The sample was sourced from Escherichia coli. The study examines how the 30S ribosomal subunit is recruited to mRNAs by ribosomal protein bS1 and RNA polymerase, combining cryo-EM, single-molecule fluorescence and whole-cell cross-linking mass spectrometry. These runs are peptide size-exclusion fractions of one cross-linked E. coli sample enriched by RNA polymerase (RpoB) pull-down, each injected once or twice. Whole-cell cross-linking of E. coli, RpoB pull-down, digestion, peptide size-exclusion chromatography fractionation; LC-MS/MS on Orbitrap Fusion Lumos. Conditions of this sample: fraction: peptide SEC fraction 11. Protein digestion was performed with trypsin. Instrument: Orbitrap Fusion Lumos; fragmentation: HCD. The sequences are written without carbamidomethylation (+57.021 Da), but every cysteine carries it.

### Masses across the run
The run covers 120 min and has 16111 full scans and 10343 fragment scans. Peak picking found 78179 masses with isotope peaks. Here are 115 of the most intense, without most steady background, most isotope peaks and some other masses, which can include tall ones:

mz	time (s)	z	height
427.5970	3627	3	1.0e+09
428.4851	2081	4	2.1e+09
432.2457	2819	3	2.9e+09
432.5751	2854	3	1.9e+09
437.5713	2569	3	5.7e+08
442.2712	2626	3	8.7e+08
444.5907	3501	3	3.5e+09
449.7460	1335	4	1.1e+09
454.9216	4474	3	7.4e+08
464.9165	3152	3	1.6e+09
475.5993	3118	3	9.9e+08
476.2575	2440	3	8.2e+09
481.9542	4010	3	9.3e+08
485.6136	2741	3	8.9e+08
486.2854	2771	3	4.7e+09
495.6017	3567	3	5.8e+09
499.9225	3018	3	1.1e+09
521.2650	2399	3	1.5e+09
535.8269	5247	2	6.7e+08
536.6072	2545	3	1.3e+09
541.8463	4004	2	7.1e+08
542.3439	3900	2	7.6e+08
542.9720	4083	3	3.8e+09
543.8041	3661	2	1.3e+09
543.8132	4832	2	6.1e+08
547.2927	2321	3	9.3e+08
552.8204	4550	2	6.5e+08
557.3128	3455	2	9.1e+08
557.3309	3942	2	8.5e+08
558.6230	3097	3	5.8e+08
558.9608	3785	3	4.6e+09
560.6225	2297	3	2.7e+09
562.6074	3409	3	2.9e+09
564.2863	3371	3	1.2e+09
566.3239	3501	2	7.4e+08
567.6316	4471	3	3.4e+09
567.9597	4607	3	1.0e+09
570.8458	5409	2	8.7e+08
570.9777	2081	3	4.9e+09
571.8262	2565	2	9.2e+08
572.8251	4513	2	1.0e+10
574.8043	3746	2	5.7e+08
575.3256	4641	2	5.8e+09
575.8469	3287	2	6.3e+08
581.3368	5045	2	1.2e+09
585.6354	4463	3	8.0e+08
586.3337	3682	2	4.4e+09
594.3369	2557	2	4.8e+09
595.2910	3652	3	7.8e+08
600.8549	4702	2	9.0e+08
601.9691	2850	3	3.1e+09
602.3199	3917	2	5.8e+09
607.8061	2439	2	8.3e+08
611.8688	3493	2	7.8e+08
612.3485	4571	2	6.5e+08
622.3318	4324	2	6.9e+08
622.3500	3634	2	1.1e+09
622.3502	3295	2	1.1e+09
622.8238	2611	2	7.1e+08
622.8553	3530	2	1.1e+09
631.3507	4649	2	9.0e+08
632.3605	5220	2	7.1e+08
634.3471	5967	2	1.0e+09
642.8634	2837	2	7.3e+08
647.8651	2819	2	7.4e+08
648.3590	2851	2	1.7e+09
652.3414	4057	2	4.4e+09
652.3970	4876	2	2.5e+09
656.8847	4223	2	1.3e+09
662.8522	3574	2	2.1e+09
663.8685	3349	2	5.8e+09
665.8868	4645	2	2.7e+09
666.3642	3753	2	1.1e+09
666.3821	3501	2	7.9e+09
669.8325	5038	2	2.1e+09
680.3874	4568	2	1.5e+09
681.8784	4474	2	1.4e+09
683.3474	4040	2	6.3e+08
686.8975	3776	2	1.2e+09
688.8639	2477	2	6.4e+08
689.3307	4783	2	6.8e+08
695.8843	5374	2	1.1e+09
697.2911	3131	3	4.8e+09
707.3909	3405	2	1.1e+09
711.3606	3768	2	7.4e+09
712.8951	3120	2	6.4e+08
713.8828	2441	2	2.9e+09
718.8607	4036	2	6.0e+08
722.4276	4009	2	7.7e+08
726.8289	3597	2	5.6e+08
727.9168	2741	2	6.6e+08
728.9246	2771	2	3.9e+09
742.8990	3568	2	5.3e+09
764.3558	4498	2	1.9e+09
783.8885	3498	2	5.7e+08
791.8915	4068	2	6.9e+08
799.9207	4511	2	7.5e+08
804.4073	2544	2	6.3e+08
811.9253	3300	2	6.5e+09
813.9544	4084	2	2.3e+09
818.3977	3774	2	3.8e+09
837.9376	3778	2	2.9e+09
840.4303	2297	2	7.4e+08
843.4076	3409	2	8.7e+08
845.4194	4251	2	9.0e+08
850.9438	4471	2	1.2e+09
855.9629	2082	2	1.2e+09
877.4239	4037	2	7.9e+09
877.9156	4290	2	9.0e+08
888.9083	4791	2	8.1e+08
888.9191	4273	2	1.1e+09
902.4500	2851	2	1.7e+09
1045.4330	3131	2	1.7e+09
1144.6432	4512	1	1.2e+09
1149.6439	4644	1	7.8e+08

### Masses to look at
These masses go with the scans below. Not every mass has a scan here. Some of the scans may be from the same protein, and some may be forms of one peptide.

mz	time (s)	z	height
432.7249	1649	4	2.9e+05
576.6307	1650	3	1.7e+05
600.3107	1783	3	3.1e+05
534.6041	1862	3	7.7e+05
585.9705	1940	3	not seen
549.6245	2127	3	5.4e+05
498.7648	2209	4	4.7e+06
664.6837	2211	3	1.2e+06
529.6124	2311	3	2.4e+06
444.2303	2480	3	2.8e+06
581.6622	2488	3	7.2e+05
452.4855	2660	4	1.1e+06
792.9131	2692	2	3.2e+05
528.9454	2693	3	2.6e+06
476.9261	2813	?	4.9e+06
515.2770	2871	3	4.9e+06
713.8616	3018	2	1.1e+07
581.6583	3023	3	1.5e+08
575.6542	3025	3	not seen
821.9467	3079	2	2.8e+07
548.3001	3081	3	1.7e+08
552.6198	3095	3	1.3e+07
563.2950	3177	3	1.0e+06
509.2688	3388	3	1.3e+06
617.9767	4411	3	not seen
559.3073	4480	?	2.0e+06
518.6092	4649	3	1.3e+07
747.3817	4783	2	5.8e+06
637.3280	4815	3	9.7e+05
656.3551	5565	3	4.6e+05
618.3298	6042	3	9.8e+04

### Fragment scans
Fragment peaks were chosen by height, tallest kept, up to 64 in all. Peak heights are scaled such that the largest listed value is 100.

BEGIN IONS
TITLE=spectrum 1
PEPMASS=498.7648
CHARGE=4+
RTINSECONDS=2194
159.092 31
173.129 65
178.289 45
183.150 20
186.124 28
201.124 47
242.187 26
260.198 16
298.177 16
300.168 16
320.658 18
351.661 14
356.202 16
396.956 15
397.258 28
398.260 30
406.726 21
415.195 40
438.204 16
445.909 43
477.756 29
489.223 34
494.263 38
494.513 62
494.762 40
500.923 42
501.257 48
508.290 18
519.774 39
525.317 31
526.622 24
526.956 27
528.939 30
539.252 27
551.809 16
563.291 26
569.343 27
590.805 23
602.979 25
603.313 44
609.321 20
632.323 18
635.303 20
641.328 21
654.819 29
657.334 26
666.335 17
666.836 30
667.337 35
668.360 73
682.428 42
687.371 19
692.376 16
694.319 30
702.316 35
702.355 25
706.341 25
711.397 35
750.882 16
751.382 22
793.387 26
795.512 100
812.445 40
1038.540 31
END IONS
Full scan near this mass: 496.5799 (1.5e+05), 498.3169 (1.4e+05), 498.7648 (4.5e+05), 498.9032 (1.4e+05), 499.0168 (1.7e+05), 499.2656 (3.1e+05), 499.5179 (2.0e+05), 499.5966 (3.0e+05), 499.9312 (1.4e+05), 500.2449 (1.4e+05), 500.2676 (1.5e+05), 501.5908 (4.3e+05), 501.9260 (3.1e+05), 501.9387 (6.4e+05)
Peak annotations:
668.360	y11++
173.129	int LS-CO
494.513	p-NH3++++
201.124	int LS
603.313	y15+++ isotope
445.909	y11+++
415.195	b4
494.762	p-NH3++++ isotope
812.445	y6
519.774	y8++
494.263	p-H2O++++
711.397	y5
159.092	W immonium
1038.540	y8
525.317	y4
477.756	b9++
397.258	y3
186.124	b2
526.956	y13+++ isotope
563.291	y9++
657.334	b6
242.187	y2-H2O
602.979	y15+++
526.622	y13+++
590.805	b11++
641.328	b12++
406.726	y6++
632.323	b12-H2O++
320.658	b6-NH3++
508.290	y4-NH3
298.177	int PLS
356.202	y5++
300.168	b3
260.198	y2
Candidates, best first:
#1 GKNDNKPLSPETWQHLK, probability 99%
From: Phosphoenolpyruvate carboxykinase (ATP) (pckA, Q8X733)

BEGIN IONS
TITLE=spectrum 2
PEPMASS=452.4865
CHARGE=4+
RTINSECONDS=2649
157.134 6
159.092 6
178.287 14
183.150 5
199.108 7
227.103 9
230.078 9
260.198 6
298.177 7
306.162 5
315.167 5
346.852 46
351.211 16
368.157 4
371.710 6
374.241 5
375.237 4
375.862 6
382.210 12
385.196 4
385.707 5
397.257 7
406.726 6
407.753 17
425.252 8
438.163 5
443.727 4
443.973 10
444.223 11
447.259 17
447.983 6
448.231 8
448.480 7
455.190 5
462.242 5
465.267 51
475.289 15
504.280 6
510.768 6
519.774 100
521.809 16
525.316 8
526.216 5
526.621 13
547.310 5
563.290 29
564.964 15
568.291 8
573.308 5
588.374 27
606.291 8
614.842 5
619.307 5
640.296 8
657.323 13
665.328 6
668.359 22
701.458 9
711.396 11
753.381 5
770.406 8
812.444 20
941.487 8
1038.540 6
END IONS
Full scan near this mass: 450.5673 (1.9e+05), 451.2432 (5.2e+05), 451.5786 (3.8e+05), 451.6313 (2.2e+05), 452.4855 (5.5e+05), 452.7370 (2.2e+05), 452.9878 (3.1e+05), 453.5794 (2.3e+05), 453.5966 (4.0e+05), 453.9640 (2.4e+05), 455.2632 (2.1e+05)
Relative to scan 1, the neutral mass is about 185.11 Da lighter. Recurring here: scan 1's y5, y6, y6++, y8, y8++, y9++, y11++ and y13+++. Shifted by that mass, divided by the ion's charge: that scan's b4 to 230.078 (b2 here), b9++ to 385.196 (b7++ here).
Peak annotations:
519.774	y8++
346.852	y8+++
563.290	y9++
668.359	y11++
812.444	y6
564.964	y14+++
526.621	y13+++
711.396	y5
227.103	int PE
230.078	b2
941.487	y7
448.231	p-NH3++++
525.316	y4
397.257	y3
199.108	int PE-CO
298.177	int PLS
448.480	p-NH3++++ isotope
1038.540	y8
159.092	W immonium
406.726	y6++
510.768	y8-H2O++
447.983	p-H2O++++
260.198	y2
665.328	b6-NH3
375.862	y9+++
462.242	y7-H2O++
455.190	b4-NH3
385.196	b7++
Candidates, best first:
#1 NDNKPLSPETWQHLK, probability 99%
From: Phosphoenolpyruvate carboxykinase (ATP) (pckA, Q8X733)

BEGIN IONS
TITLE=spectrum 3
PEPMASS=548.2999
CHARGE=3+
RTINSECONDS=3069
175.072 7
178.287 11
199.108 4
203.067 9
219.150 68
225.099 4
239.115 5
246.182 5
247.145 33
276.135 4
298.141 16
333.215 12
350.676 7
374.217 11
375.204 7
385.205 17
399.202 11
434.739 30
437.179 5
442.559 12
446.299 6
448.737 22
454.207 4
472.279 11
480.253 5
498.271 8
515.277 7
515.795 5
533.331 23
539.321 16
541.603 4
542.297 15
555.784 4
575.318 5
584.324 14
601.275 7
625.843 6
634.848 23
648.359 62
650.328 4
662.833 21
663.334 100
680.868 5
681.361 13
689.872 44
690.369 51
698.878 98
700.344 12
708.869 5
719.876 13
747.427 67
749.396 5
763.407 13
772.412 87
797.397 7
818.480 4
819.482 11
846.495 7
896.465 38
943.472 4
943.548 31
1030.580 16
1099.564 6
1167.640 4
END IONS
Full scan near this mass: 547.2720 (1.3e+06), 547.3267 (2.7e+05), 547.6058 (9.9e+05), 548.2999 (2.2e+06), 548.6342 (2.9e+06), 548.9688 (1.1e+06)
Peak annotations:
698.878	y13++
772.412	y14++
219.150	a2
747.427	y7
648.359	y6
690.369	y13-NH3++
689.872	y13-H2O++
896.465	b8
247.145	b2
943.548	y9
533.331	y5
634.848	y12++
448.737	b8++
1030.580	y10
542.297	p-H2O+++
584.324	y11++
763.407	y14-H2O++
700.344	b6
333.215	y3
399.202	b7++
374.217	y7++
472.279	y9++
203.067	int DS
498.271	b9++
515.277	y14+++
846.495	y8
350.676	b6++
797.397	b7
175.072	int DS-CO
375.204	b3
625.843	y12-H2O++
446.299	y4
246.182	y2
515.795	y10++
239.115	int TH
575.318	y11-H2O++
1167.640	y11
276.135	int FQ
555.784	b10++
454.207	int QTHS
225.099	int HS
Candidates, best first:
#1 VFQTHSPVVDSISVK, probability 99%
From: Large ribosomal subunit protein bL19 (rplS, P0A7K8)

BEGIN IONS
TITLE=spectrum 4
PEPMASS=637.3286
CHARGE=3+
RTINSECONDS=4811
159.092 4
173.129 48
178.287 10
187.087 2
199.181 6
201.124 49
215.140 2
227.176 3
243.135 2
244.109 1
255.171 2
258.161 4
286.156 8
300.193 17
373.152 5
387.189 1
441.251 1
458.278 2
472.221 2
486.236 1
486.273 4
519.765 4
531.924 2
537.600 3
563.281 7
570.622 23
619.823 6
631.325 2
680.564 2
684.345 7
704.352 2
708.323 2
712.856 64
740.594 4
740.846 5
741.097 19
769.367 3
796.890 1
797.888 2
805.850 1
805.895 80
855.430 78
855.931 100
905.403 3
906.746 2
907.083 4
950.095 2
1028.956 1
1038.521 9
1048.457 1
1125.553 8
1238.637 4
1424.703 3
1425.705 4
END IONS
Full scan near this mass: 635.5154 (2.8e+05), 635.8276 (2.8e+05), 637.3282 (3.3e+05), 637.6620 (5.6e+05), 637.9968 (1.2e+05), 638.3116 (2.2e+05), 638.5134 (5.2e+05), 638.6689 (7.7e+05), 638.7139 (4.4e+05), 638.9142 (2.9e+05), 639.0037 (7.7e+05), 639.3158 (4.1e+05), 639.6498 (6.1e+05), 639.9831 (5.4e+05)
Peak annotations:
855.931	y14++ isotope
805.895	y13++
855.430	y14++
712.856	y12++
201.124	b2
173.129	a2
570.622	y14+++
300.193	b3
1038.521	y8
1125.553	y9
286.156	int VW
684.345	y11++
563.281	y9++
619.823	y10++
373.152	int WGE
519.765	y8++
486.273	b4
159.092	W immonium
1238.637	y10
258.161	int VW-CO
1425.705	y12 isotope
1424.703	y12
537.600	y13+++
243.135	int EI
472.221	int VWGE
631.325	p-H2O+++
215.140	int EI-CO
458.278	a4
244.109	int WG
486.236	int WGEI
387.189	int GEIS
796.890	y13-H2O++
Candidates, best first:
#1 TVVWGEISPFRPFCSK, probability 90%
From: DNA gyrase inhibitor YacG (yacG, P0A8H9)

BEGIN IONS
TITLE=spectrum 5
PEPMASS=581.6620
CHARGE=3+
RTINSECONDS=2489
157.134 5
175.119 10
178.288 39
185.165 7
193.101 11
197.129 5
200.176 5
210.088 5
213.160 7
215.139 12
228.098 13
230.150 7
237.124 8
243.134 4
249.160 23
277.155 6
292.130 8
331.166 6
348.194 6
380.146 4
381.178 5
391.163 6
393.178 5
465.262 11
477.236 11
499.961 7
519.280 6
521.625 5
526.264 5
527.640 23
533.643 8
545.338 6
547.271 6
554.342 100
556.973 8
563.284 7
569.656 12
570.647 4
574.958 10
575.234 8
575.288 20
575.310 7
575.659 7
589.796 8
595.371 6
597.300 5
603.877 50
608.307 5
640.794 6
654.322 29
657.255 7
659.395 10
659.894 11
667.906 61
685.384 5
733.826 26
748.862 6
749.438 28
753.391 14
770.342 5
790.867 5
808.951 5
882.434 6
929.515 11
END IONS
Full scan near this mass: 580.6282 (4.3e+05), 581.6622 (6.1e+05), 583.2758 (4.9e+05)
Peak annotations:
554.342	y9++
667.906	y11++
603.877	y10++
749.438	y12++
228.098	b3-H2O
659.894	y11-NH3++ isotope
659.395	y11-NH3++
175.119	y1
533.643	y13+++
499.961	y12+++
575.659	p-H2O+++
391.163	b4-H2O
545.338	y9-H2O++
393.178	int TYQ
Candidates, best first:
#1 GSTYQVPVEVRPVRR, probability 90%
From: Small ribosomal subunit protein uS7 (rpsG, P66607)

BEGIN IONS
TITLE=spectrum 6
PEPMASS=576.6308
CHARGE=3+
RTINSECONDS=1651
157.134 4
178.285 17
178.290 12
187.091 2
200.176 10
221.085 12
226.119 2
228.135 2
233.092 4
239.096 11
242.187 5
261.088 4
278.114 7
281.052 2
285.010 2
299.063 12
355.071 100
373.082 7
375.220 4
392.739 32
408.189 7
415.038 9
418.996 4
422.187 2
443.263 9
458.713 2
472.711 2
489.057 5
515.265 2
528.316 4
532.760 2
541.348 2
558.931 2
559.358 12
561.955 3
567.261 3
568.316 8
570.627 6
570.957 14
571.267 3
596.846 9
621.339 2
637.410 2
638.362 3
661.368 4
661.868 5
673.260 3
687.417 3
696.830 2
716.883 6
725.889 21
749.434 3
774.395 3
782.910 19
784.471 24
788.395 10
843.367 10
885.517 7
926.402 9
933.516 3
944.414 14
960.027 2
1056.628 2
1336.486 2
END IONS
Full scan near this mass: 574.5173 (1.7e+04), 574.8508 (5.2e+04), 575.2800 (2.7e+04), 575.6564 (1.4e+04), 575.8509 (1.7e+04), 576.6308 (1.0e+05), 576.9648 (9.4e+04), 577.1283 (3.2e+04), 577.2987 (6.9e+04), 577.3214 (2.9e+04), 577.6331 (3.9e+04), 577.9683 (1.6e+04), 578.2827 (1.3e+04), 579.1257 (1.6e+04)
Peak annotations:
392.739	y7++
784.471	y7
725.889	y13++
782.910	y14++
570.957	p-NH3+++
944.414	b8
559.358	y5
843.367	b7
926.402	b8-H2O
596.846	y11++
443.263	y8++
278.114	b2
885.517	y8
570.627	p-H2O+++
716.883	y13-H2O++
661.868	y12++ isotope
661.368	y12++
261.088	b2-NH3
528.316	y10++
638.362	int PQGLNK
673.260	b5
774.395	y14-NH3++
687.417	y6
472.711	b8++
422.187	b7++
226.119	int PQ
228.135	int LN
Candidates, best first:
#1 YNEEHGITPQGLNKK, probability 99%
From: UvrABC system protein B (uvrB, P0A8F9)

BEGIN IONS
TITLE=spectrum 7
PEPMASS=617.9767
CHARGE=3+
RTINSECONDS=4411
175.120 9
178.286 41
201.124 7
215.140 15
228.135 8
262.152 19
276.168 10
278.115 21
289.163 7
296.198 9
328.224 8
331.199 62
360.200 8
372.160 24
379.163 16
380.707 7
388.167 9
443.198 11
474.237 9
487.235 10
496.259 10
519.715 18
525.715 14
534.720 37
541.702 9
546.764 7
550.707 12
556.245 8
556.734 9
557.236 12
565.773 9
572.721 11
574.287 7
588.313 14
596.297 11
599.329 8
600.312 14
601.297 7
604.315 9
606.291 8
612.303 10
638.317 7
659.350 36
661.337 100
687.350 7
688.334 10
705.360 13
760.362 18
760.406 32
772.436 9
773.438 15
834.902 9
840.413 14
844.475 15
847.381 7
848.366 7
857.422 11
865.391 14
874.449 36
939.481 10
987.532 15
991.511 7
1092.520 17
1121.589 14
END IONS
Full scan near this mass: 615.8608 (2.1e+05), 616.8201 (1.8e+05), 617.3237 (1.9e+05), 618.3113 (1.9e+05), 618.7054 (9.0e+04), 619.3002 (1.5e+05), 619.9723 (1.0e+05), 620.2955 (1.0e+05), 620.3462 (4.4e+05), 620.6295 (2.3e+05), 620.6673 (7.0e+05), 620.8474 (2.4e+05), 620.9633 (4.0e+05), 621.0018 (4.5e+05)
Peak annotations:
661.337	y6
331.199	y3
874.449	y8
760.406	y7
278.115	b2
1092.520	b10
379.163	b3
215.140	int TL
987.532	y9
865.391	b8
705.360	b7
857.422	y8-NH3
688.334	b7-NH3
612.303	p-NH3+++
487.235	int VCLN
604.315	y5
474.237	b4-H2O
388.167	int CLN
565.773	y10-NH3++
606.291	b6
228.135	int LN
574.287	y10++
848.366	b8-NH3
687.350	b7-H2O
380.707	y7++
847.381	b8-H2O
Candidates, best first:
#1 YNTLGGVCLNVGCIPSK, probability 99%
From: Dihydrolipoyl dehydrogenase (lpdA, P0A9P2)

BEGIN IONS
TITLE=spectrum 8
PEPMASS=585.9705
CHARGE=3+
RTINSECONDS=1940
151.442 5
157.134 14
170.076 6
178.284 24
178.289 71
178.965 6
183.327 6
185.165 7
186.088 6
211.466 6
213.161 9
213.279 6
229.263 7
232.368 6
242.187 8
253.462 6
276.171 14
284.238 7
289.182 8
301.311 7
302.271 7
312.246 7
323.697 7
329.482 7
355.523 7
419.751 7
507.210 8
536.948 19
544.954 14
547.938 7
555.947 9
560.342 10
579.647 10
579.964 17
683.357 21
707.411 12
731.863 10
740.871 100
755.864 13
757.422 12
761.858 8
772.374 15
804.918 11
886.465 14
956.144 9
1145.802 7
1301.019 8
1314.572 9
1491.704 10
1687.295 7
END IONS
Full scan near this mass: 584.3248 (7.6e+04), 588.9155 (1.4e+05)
Peak annotations:
740.871	y14++
683.357	y13++
536.948	y15+++
579.964	p-H2O+++
276.171	b2
755.864	b14++
707.411	y7
804.918	y15++
560.342	y6
731.863	y14-H2O++
Candidates, best first:
#1 FKDESGKEQFSGAVVK, probability 90%
From: Uncharacterized protein YjeJ (yjeJ, P39279)

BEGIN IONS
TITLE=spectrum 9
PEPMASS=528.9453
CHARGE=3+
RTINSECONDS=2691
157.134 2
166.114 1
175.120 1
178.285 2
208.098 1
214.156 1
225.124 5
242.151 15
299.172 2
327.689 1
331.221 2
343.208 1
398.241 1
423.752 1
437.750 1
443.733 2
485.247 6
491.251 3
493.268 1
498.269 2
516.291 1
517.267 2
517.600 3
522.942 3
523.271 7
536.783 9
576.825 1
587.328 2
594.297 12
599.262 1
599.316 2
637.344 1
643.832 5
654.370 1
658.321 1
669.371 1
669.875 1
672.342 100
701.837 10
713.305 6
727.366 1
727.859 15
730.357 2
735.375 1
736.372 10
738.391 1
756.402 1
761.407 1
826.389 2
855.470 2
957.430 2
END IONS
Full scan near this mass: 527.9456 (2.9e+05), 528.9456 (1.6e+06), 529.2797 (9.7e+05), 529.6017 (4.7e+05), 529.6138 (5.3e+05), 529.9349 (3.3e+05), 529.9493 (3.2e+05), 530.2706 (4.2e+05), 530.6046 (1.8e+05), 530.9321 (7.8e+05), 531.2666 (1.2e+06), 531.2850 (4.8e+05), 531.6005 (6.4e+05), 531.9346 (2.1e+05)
Peak annotations:
672.342	y12++
242.151	b2
727.859	y13-NH3++
594.297	y10++
736.372	y13++
536.783	y9++
523.271	p-NH3+++
225.124	b2-NH3
643.832	y11++
491.251	y13+++
522.942	p-H2O+++
299.172	b3
331.221	y2
443.733	y7++
175.120	y1
738.391	y6-NH3
493.268	y8++
166.114	y2++
654.370	y5
637.344	y5-NH3
727.366	y13-H2O++
214.156	a2
327.689	y5++
398.241	b4
Candidates, best first:
#1 LQGVDSVMTPPERR, probability 99%
From: Probable acrylyl-CoA reductase AcuI (acuI, P26646)

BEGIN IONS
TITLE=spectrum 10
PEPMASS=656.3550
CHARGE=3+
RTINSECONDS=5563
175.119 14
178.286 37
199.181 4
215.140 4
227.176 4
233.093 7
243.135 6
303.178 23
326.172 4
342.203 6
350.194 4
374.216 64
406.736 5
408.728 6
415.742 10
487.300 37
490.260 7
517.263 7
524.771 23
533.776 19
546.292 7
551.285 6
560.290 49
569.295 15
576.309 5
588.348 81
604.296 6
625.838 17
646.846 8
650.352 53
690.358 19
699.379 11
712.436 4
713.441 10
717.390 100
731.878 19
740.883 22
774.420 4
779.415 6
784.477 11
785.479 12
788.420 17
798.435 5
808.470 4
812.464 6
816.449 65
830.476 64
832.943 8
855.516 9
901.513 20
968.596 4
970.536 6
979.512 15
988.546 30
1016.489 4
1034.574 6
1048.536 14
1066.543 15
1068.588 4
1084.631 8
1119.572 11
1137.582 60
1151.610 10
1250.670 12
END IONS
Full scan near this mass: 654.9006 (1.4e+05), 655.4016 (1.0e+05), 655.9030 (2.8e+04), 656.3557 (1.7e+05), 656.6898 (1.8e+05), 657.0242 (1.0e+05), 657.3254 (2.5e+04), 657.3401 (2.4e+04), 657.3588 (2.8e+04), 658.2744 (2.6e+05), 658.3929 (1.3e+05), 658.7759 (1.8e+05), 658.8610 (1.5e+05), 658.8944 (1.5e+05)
Peak annotations:
588.348	y5
816.449	b8
374.216	y3
830.476	y7
1137.582	b11
650.352	p-H2O+++
560.290	b11-H2O++
487.300	y4
988.546	y9
524.771	b10-H2O++
303.178	y2
740.883	b14++
901.513	y8
533.776	b10++
690.358	b13++
731.878	b14-H2O++
788.420	b15-H2O++
625.838	b12++
979.512	b9
1066.543	b10
569.295	b11++
1048.536	b10-H2O
175.119	y1
1250.670	b12
1119.572	b11-H2O
415.742	y7++
1151.610	y10
832.943	b16++
517.263	b5
490.260	b9++
812.464	y7-H2O
408.728	b8++
243.135	int LE
970.536	y9-H2O
604.296	b6
798.435	b8-H2O
406.736	y7-H2O++
576.309	y10++
215.140	int TL
350.194	y6-H2O++
Candidates, best first:
#1 KSTAESIVYSALETLAQR, probability 99%
From: Small ribosomal subunit protein uS7 (rpsG, P66607)

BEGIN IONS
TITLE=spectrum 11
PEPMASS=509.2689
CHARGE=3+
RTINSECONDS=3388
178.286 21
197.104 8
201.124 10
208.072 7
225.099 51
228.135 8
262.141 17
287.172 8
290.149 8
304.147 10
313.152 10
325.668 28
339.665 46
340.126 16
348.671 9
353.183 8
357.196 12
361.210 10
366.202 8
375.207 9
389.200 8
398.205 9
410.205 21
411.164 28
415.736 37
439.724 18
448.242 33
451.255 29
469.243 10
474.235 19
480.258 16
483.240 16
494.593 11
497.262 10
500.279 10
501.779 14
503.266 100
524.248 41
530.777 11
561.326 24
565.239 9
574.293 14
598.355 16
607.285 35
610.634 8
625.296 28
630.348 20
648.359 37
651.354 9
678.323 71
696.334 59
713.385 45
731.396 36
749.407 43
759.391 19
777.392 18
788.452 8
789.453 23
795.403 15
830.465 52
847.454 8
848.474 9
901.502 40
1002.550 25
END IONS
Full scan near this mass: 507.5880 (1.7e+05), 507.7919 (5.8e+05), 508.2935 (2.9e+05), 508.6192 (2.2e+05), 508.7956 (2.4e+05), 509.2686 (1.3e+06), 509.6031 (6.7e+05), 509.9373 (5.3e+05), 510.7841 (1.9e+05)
Peak annotations:
503.266	p-H2O+++
678.323	b7-H2O
696.334	b7
830.465	y8
225.099	b2
339.665	b7-H2O++
713.385	y7-H2O
524.248	b5
901.502	y9
415.736	y8++
648.359	y6
731.396	y7
607.285	b6-H2O
448.242	y4
451.255	y9++
411.164	b4
625.296	b6
1002.550	y10
561.326	y5
630.348	y6-H2O
474.235	b10-H2O++
439.724	b9++
777.392	b8-H2O
262.141	y2
340.126	b3
483.240	b10++
480.258	y14+++
795.403	b8
574.293	b12-H2O++
501.779	y10++
357.196	y7-H2O++
530.777	b11-H2O++
304.147	b6-H2O++
313.152	b6++
361.210	y3
201.124	int SL
348.671	b7++
398.205	b8++
651.354	y13++
366.202	y7++
197.104	a2
389.200	b8-H2O++
Candidates, best first:
#1 SHDALTAVT[Dehydrated]SLSVDK, probability 85%
From: Large ribosomal subunit protein bL32 (rpmF, P0A7N5)

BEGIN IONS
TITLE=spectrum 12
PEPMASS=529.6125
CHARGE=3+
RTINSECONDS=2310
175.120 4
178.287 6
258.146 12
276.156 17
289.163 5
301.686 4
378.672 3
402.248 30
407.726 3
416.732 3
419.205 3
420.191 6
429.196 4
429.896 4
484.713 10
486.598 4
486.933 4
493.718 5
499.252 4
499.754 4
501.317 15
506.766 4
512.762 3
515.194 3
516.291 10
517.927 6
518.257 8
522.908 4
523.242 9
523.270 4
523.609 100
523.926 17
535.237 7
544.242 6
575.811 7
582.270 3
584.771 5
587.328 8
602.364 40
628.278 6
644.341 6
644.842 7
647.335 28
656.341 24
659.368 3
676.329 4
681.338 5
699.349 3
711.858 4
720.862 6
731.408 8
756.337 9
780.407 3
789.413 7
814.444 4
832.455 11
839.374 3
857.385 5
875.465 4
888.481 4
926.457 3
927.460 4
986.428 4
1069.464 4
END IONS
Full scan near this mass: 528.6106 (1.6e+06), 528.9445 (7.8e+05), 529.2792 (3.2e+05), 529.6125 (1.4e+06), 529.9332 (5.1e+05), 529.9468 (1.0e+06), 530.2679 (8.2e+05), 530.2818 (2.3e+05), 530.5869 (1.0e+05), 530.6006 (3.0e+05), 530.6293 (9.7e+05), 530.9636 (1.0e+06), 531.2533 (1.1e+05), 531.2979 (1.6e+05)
Peak annotations: no assignments
Candidates, best first: none found

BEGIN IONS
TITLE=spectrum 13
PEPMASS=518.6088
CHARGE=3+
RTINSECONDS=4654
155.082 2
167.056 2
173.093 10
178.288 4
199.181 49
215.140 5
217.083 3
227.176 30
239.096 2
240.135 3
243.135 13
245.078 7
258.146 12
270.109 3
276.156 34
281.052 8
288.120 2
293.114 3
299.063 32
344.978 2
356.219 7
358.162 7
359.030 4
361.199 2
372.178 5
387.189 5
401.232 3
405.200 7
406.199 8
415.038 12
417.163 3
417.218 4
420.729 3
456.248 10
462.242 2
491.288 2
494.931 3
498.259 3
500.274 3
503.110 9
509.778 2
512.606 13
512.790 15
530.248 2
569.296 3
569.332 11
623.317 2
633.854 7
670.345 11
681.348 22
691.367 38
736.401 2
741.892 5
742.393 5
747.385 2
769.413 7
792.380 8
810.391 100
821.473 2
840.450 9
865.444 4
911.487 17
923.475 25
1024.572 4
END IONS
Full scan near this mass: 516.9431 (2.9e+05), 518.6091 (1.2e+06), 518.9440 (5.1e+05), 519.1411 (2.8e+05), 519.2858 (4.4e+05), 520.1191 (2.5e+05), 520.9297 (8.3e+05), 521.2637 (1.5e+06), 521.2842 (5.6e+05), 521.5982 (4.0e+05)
Peak annotations:
691.367	y12++
681.348	b13-H2O++
911.487	y8
512.790	y9++
512.606	p-H2O+++
670.345	y5
569.332	y10++
173.093	b2
456.248	y8++
840.450	y7
633.854	y11++
358.162	int DEL
769.413	y6
356.219	int ELI
742.393	y13++ isotope
741.892	y13++
1024.572	y9
498.259	y3
420.729	y7++
569.296	y4
270.109	b3-H2O
494.931	y13+++
417.163	b4
155.082	b2-H2O
530.248	b5
361.199	y2
288.120	b3
Candidates, best first:
#1 ATDELIAAVTAHWR, probability 99%
From: Stress response kinase A (srkA, Q8X8H9)

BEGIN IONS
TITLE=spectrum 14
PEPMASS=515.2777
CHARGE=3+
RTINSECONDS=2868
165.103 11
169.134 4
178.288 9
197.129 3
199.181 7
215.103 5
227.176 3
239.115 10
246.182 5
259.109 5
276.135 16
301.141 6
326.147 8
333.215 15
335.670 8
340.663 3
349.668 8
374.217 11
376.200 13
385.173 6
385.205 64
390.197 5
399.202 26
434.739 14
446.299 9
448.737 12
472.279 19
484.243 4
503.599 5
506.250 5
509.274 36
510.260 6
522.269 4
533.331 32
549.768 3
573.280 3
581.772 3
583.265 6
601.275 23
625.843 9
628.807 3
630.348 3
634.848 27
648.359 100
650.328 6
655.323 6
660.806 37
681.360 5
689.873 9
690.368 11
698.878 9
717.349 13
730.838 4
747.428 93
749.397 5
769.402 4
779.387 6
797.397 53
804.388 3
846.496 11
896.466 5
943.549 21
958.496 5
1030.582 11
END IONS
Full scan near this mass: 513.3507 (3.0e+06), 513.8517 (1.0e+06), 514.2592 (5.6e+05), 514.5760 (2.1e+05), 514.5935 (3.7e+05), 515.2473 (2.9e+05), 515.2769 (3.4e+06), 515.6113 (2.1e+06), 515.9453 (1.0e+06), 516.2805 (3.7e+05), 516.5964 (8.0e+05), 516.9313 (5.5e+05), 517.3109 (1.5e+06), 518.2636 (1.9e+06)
Against scan 3, the neutral mass is about 99.07 Da lighter. Shared peaks include that scan's y7, y7++, y8, y9, y9++, y10, y12++ and y13++. Moved by the same mass, divided by the ion's charge: that scan's b3 to 276.135 (b2 here), b6 to 601.275 (b5 here), b6++ to 301.141 (b5++ here), b7++ to 349.668 (b6++ here), b8 to 797.397 (b7 here).
Peak annotations:
648.359	y6
747.428	y7
797.397	b7
509.274	p-H2O+++
533.331	y5
634.848	y12++
399.202	b7++
601.275	b5
943.549	y9
472.279	y9++
276.135	b2
333.215	y3
448.737	b8++
1030.582	y10
374.217	y7++
690.368	y13-NH3++
846.496	y8
239.115	int TH
698.878	y13++
689.873	y13-H2O++
625.843	y12-H2O++
446.299	y4
349.668	b6++
326.147	int THS
301.141	b5++
779.387	b7-H2O
583.265	b5-H2O
390.197	b7-H2O++
246.182	y2
259.109	b2-NH3
506.250	b9++
896.466	b8
215.103	int VD
769.402	a7
169.134	int PV-CO
573.280	a5
340.663	b6-H2O++
549.768	b10++
197.129	int PV
630.348	y6-H2O
Candidates, best first:
#1 FQTHSPVVDSISVK, probability 99%
From: Large ribosomal subunit protein bL19 (rplS, P0A7K8)

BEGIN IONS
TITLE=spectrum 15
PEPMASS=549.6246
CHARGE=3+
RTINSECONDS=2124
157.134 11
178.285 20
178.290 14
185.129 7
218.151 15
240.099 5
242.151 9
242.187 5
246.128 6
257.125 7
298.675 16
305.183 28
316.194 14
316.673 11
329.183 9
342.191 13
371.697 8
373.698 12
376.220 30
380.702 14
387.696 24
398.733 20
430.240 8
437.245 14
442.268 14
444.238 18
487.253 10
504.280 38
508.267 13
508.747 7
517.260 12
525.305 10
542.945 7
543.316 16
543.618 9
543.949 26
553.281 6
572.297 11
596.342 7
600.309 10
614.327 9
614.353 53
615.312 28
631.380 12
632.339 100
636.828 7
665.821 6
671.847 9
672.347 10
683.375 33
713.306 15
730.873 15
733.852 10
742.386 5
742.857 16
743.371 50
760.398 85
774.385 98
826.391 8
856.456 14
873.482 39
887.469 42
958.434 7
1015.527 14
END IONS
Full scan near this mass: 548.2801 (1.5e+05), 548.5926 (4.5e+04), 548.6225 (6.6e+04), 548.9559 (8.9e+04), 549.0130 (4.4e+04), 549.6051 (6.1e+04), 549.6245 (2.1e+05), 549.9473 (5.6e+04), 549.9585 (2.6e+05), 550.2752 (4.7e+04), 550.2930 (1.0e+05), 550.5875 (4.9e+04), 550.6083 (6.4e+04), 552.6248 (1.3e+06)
Peak annotations:
632.339	y6
774.385	b7
760.398	y7
614.353	b6
743.371	y7-NH3
887.469	b8
873.482	y8
504.280	y5
376.220	y4
305.183	y3
615.312	y6-NH3
543.949	p-NH3+++
387.696	b7++
444.238	b8++
298.675	b6-H2O++
543.316	b5
218.151	y2
856.456	y8-NH3
437.245	y8++
442.268	b4
1015.527	b9
380.702	y7++
508.267	b9++
517.260	y9++
316.673	y6++
572.297	b10++
525.305	b5-H2O
487.253	y5-NH3
672.347	b12++ isotope
242.151	int LQ
671.847	b12++
614.327	y6-H2O
543.618	p-H2O+++
329.183	b3
371.697	y7-H2O++
596.342	b6-H2O
257.125	int QQ
508.747	y9-NH3++
742.386	y7-H2O
Candidates, best first:
#1 KAELTACLQQQASAK, probability 99%
From: Probable ATP-binding protein YheS (yheS, P63390)

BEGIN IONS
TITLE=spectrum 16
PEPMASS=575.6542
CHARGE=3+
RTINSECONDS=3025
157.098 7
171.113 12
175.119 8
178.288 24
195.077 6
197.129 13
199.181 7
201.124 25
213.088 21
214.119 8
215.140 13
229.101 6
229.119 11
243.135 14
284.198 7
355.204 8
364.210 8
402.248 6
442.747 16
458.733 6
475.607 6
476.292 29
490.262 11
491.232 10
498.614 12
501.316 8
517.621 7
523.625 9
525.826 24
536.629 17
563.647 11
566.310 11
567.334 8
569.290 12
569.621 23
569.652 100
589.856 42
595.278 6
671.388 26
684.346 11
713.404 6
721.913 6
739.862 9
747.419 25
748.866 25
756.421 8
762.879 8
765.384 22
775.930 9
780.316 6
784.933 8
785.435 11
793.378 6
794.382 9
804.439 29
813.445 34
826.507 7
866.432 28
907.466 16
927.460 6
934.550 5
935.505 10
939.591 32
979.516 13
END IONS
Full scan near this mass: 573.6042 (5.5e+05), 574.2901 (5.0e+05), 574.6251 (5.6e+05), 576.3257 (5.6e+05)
Peak annotations:
569.652	p-H2O+++
589.856	y10++
813.445	y15++
476.292	y8++
804.439	y15-H2O++
671.388	y11++
747.419	y13-H2O++
525.826	y9++
785.435	y14++ isotope
775.930	b15++
523.625	y14+++
756.421	y13++
175.119	y1
784.933	y14++
214.119	b3
157.098	b2
721.913	y12++
713.404	y12-NH3++
934.550	y8-NH3
Candidates, best first:
#1 VGGS[Dehydrated]TYQVPVEVRPVR, probability 85%
#2 VGGST[Dehydrated]YQVPVEVRPVR, probability 5%
From: Small ribosomal subunit protein uS7 (rpsG, P66607)

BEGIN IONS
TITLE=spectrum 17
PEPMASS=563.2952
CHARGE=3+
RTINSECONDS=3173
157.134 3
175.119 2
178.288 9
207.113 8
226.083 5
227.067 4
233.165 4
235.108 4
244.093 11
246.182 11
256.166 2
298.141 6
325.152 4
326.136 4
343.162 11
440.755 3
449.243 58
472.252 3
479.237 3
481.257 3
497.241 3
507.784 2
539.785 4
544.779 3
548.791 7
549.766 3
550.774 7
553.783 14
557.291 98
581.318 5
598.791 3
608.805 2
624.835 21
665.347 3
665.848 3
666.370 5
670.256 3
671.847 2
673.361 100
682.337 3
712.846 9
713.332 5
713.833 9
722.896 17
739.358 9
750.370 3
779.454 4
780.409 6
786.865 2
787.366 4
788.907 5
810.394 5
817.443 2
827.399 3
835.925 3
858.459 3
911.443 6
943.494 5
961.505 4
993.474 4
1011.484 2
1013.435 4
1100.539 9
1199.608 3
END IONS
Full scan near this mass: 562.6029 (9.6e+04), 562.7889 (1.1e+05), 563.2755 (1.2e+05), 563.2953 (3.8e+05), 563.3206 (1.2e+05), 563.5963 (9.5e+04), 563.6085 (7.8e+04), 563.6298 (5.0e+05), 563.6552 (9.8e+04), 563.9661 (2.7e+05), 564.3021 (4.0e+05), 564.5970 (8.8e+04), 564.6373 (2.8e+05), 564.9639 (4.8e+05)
Peak annotations: no assignments
Candidates, best first: not identified

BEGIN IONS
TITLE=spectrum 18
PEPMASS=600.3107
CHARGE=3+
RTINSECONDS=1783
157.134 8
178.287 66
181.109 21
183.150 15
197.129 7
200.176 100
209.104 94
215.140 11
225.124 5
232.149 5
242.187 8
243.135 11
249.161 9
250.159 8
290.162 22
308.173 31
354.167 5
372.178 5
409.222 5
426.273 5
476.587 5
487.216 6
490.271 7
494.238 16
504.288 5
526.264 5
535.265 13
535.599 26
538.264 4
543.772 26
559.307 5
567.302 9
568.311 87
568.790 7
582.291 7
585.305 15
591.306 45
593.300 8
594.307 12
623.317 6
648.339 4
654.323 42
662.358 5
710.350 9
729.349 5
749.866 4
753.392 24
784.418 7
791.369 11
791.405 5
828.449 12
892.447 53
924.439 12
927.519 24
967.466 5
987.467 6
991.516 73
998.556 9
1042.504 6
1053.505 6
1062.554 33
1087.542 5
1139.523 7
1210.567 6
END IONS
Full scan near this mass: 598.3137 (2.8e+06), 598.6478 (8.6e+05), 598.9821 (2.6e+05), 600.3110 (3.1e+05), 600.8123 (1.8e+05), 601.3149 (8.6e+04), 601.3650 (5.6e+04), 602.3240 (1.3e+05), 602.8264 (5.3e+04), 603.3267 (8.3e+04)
Peak annotations: no assignments
Candidates, best first: unassigned

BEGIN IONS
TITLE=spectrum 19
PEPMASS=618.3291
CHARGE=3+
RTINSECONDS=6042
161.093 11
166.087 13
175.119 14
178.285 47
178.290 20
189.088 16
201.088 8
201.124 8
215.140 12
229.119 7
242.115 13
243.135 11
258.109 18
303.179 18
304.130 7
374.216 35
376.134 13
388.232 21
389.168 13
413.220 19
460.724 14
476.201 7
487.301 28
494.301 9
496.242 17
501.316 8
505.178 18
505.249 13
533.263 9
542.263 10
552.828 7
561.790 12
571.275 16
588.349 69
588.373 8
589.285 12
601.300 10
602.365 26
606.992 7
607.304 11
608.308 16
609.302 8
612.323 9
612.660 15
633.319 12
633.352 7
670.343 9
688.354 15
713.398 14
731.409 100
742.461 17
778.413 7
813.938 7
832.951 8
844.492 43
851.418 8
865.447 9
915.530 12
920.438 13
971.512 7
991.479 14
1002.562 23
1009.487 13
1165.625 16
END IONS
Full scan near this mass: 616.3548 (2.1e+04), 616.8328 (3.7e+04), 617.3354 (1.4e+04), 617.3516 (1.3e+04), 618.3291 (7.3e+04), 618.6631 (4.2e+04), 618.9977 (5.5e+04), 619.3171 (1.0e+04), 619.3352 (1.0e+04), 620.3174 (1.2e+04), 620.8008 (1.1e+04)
Against scan 10, the neutral mass is about 114.08 Da lighter. Shared peaks include scan 10's y1, y2, y3, y4 and y5.
Peak annotations:
731.409	y6
588.349	y5
844.492	y7
374.216	y3
487.301	y4
1002.562	y9
303.179	y2
189.088	b2
571.275	b6-H2O
1165.625	y10
688.354	b7
612.660	p-NH3+++
991.479	b10-H2O
713.398	y6-H2O
175.119	y1
389.168	b4
920.438	b9-H2O
242.115	b3-H2O
1009.487	b10
915.530	y8
589.285	b6
215.140	int TL
161.093	a2
612.323	p-H2O+++
670.343	b7-H2O
201.088	int AE
851.418	b8
201.124	int SI
832.951	y15++
476.201	b5
Candidates, best first:
#1 STAESIVYSALE[Methyl]TLAQR, probability 90%
From: Small ribosomal subunit protein uS7 (rpsG, P66607)

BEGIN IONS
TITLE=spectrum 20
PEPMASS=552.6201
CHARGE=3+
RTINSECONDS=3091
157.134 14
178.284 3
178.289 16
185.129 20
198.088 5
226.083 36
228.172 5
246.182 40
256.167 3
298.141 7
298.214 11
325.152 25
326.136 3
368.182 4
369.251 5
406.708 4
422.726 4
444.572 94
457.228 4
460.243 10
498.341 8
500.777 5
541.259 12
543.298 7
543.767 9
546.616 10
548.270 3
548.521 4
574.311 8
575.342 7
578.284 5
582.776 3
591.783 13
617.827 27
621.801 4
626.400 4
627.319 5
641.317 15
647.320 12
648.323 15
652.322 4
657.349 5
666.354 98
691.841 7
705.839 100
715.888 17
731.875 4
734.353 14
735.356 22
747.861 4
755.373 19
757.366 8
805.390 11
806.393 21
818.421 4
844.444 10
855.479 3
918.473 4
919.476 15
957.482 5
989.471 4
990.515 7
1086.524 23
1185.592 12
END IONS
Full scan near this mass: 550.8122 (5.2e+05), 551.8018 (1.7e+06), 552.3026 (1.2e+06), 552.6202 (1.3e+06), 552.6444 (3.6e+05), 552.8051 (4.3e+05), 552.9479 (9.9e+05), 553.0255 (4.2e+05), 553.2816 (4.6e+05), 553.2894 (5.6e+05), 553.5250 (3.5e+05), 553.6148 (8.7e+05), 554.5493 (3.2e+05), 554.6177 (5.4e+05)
Peak annotations:
705.839	b13++
666.354	y12++
444.572	y12+++
246.182	y2
226.083	b2
617.827	y11++
325.152	b3
755.373	b14++
715.888	y13++
641.317	b12++
591.783	b11++
541.259	b10++
546.616	p-H2O+++
844.444	y8
574.311	y10++
575.342	y5
198.088	a2
500.777	y9++
657.349	y12-H2O++
228.172	y2-H2O
422.726	y8++
406.708	b7++
582.776	b11-H2O++
Candidates, best first:
#1 QD[Dehydrated]VPSFRPGDTVEVK, probability 90%
From: Large ribosomal subunit protein bL19 (rplS, P0A7K8)

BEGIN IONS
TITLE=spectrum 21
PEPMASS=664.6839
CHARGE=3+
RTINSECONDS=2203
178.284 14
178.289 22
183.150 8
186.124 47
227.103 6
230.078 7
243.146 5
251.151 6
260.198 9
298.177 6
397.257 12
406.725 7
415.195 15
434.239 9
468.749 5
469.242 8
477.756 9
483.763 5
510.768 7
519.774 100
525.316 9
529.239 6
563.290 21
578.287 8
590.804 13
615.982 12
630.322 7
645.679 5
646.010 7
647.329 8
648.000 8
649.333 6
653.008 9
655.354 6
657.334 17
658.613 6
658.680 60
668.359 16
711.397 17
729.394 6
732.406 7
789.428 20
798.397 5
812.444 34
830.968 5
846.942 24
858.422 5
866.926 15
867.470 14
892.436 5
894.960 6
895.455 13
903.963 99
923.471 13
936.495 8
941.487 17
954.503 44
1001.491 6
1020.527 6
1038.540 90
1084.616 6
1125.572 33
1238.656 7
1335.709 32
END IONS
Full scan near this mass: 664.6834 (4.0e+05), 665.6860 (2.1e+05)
Same neutral mass as scan 1, at another charge and at about the same time. Recurring here: scan 1's y4, y5, y6, y6++, y8, y8++, y9++ and y11++.
Peak annotations:
519.774	y8++
903.963	y15++
1038.540	y8
658.680	p-H2O+++
186.124	b2
954.503	b9
812.444	y6
1125.572	y9
1335.709	y11
846.942	y14++
563.290	y9++
789.428	y13++
711.397	y5
941.487	y7
657.334	b6
668.359	y11++
866.926	b15++
415.195	b4
867.470	b8
895.455	y15-NH3++
590.804	b11++
923.471	b16++
397.257	y3
434.239	b8++
477.756	b9++
525.316	y4
260.198	y2
469.242	b9-NH3++
936.495	b9-H2O
732.406	y12++
1238.656	y10
230.078	int ND
510.768	y8-H2O++
646.010	y16+++ isotope
406.725	y6++
227.103	int PE
298.177	int PLS
529.239	b5
894.960	y15-H2O++
251.151	int HL
1020.527	y8-H2O
468.749	b9-H2O++
243.146	int KN
645.679	y16+++
798.397	b14++
Candidates, best first:
#1 GKNDNKPLSPETWQHLK, probability 99%
From: Phosphoenolpyruvate carboxykinase (ATP) (pckA, Q8X733)

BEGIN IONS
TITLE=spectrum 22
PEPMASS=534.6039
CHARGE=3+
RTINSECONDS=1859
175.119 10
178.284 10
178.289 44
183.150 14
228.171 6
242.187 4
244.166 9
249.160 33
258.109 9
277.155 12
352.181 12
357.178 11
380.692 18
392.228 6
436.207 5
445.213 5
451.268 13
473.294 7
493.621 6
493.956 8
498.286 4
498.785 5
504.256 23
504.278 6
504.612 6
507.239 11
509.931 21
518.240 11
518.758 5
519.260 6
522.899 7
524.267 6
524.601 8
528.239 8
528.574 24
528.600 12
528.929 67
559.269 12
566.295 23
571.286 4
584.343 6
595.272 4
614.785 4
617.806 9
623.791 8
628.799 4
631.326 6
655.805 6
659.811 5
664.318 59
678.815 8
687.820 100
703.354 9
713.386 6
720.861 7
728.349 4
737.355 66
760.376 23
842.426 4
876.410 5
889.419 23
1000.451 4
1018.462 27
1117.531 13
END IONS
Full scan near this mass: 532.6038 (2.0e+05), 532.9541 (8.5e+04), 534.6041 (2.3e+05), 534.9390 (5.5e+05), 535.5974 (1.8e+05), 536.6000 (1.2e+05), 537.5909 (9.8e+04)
Peak annotations:
687.820	y12++
528.929	p-NH3+++
737.355	y13++
249.160	int YI-CO
1018.462	y8
760.376	y6
566.295	y4
889.419	y7
380.692	y6++
451.268	y3
1117.531	y9
559.269	y9++
528.600	p-H2O+++
277.155	int YI
352.181	y5++
357.178	int VGAE
175.119	y1
258.109	int GAE
703.354	y5
623.791	y10++
678.815	y12-H2O++
713.386	b7
584.343	b6
228.171	b2
519.260	b10++ isotope
445.213	y7++
436.207	y7-H2O++
518.758	b10++
1000.451	y8-H2O
614.785	y10-H2O++
728.349	y13-H2O++
842.426	b8
Candidates, best first:
#1 KVGAEVEEGHDYIR, probability 99%
From: 3-phosphoshikimate 1-carboxyvinyltransferase (aroA, P0A6D4)

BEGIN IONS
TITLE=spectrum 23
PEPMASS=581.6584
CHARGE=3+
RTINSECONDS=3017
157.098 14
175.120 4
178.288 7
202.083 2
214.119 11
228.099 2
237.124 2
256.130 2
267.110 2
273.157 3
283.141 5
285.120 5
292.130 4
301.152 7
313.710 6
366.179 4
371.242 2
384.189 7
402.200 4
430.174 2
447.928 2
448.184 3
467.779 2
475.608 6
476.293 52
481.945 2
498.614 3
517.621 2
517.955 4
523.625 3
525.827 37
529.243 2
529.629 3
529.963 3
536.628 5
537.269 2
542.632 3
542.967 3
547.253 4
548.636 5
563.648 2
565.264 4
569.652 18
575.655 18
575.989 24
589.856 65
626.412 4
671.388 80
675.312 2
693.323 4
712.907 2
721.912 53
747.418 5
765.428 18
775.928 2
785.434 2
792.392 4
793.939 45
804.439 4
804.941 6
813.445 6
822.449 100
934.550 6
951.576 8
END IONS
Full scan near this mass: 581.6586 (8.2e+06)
Relative to scan 16, the neutral mass is about 18.01 Da heavier. Recurring here: scan 16's b2, b3, y1, y8++, y9++, y10++, y11++ and y12++. Shifted by that mass, divided by the ion's charge: that scan's y13++ to 765.428, y14++ to 793.939, y14+++ to 529.629, y15++ to 822.449.
Peak annotations:
822.449	y15++
671.388	y11++
589.856	y10++
721.912	y12++
476.293	y8++
793.939	y14++
525.827	y9++
575.989	p-H2O+++ isotope
575.655	p-H2O+++
765.428	y13++
157.098	b2
214.119	b3
951.576	y8
384.189	b5-H2O
301.152	b4
813.445	y15-H2O++
313.710	y5++
934.550	y8-NH3
283.141	b4-H2O
548.636	y15+++
693.323	b7
547.253	b6-H2O
626.412	y5
175.120	y1
792.392	b8
402.200	b5
565.264	b6
292.130	int YQ
273.157	a4
529.963	y14+++ isotope
529.629	y14+++
675.312	b7-H2O
775.928	b15-H2O++
371.242	y3
537.269	a6
712.907	y12-H2O++
202.083	int GGS
467.779	y8-NH3++
Candidates, best first:
#1 VGGSTYQVPVEVRPVR, probability 99%
From: Small ribosomal subunit protein uS7 (rpsG, P66607)

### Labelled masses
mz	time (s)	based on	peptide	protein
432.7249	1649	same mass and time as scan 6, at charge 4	YNEEHGITPQGLNKK	uvrB
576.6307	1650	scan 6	YNEEHGITPQGLNKK	uvrB
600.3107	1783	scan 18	unknown	-
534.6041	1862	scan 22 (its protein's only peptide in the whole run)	KVGAEVEEGHDYIR	aroA (rests on one peptide)
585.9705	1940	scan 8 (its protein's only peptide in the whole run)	FKDESGKEQFSGAVVK	yjeJ (rests on one peptide)
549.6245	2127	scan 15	KAELTACLQQQASAK	yheS
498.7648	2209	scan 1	GKNDNKPLSPETWQHLK	pckA
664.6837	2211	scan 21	GKNDNKPLSPETWQHLK	pckA
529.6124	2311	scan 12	unknown	-
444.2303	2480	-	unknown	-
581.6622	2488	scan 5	GSTYQVPVEVRPVRR	rpsG
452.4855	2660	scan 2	NDNKPLSPETWQHLK	pckA
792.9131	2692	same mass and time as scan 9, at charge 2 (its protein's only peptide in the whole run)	LQGVDSVMTPPERR	acuI (rests on one peptide)
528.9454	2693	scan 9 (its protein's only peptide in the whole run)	LQGVDSVMTPPERR	acuI (rests on one peptide)
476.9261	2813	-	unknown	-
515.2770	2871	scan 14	FQTHSPVVDSISVK	rplS
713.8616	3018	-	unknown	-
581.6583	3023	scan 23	VGGSTYQVPVEVRPVR	rpsG
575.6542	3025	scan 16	VGGS[Dehydrated]TYQVPVEVRPVR (site uncertain)	rpsG
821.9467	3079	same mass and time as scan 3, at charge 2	VFQTHSPVVDSISVK	rplS
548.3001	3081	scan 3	VFQTHSPVVDSISVK	rplS
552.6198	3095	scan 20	QD[Dehydrated]VPSFRPGDTVEVK	rplS
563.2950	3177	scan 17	unknown	-
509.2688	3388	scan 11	SHDALTAVT[Dehydrated]SLSVDK	rpmF
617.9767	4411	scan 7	YNTLGGVCLNVGCIPSK	lpdA
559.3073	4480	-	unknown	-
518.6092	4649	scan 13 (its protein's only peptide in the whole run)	ATDELIAAVTAHWR	srkA (rests on one peptide)
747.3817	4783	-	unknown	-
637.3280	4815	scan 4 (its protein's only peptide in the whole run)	TVVWGEISPFRPFCSK	yacG (rests on one peptide)
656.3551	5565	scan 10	KSTAESIVYSALETLAQR	rpsG
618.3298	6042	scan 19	STAESIVYSALE[Methyl]TLAQR	rpsG

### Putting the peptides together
- Scans 1, 2 and 21: 2 peptides of Phosphoenolpyruvate carboxykinase (ATP) (pckA, Q8X733). These scans cover residues 90-106 of its 540 residues.
- Scans 3, 14 and 20: 3 peptides of Large ribosomal subunit protein bL19 (rplS, P0A7K8). These scans cover residues 15-29 and 73-87 of its 115 residues.
- Scans 5, 10, 16, 19 and 23: 4 peptides of Small ribosomal subunit protein uS7 (rpsG, P66607). These scans cover residues 36-53 and 80-96 of its 156 residues.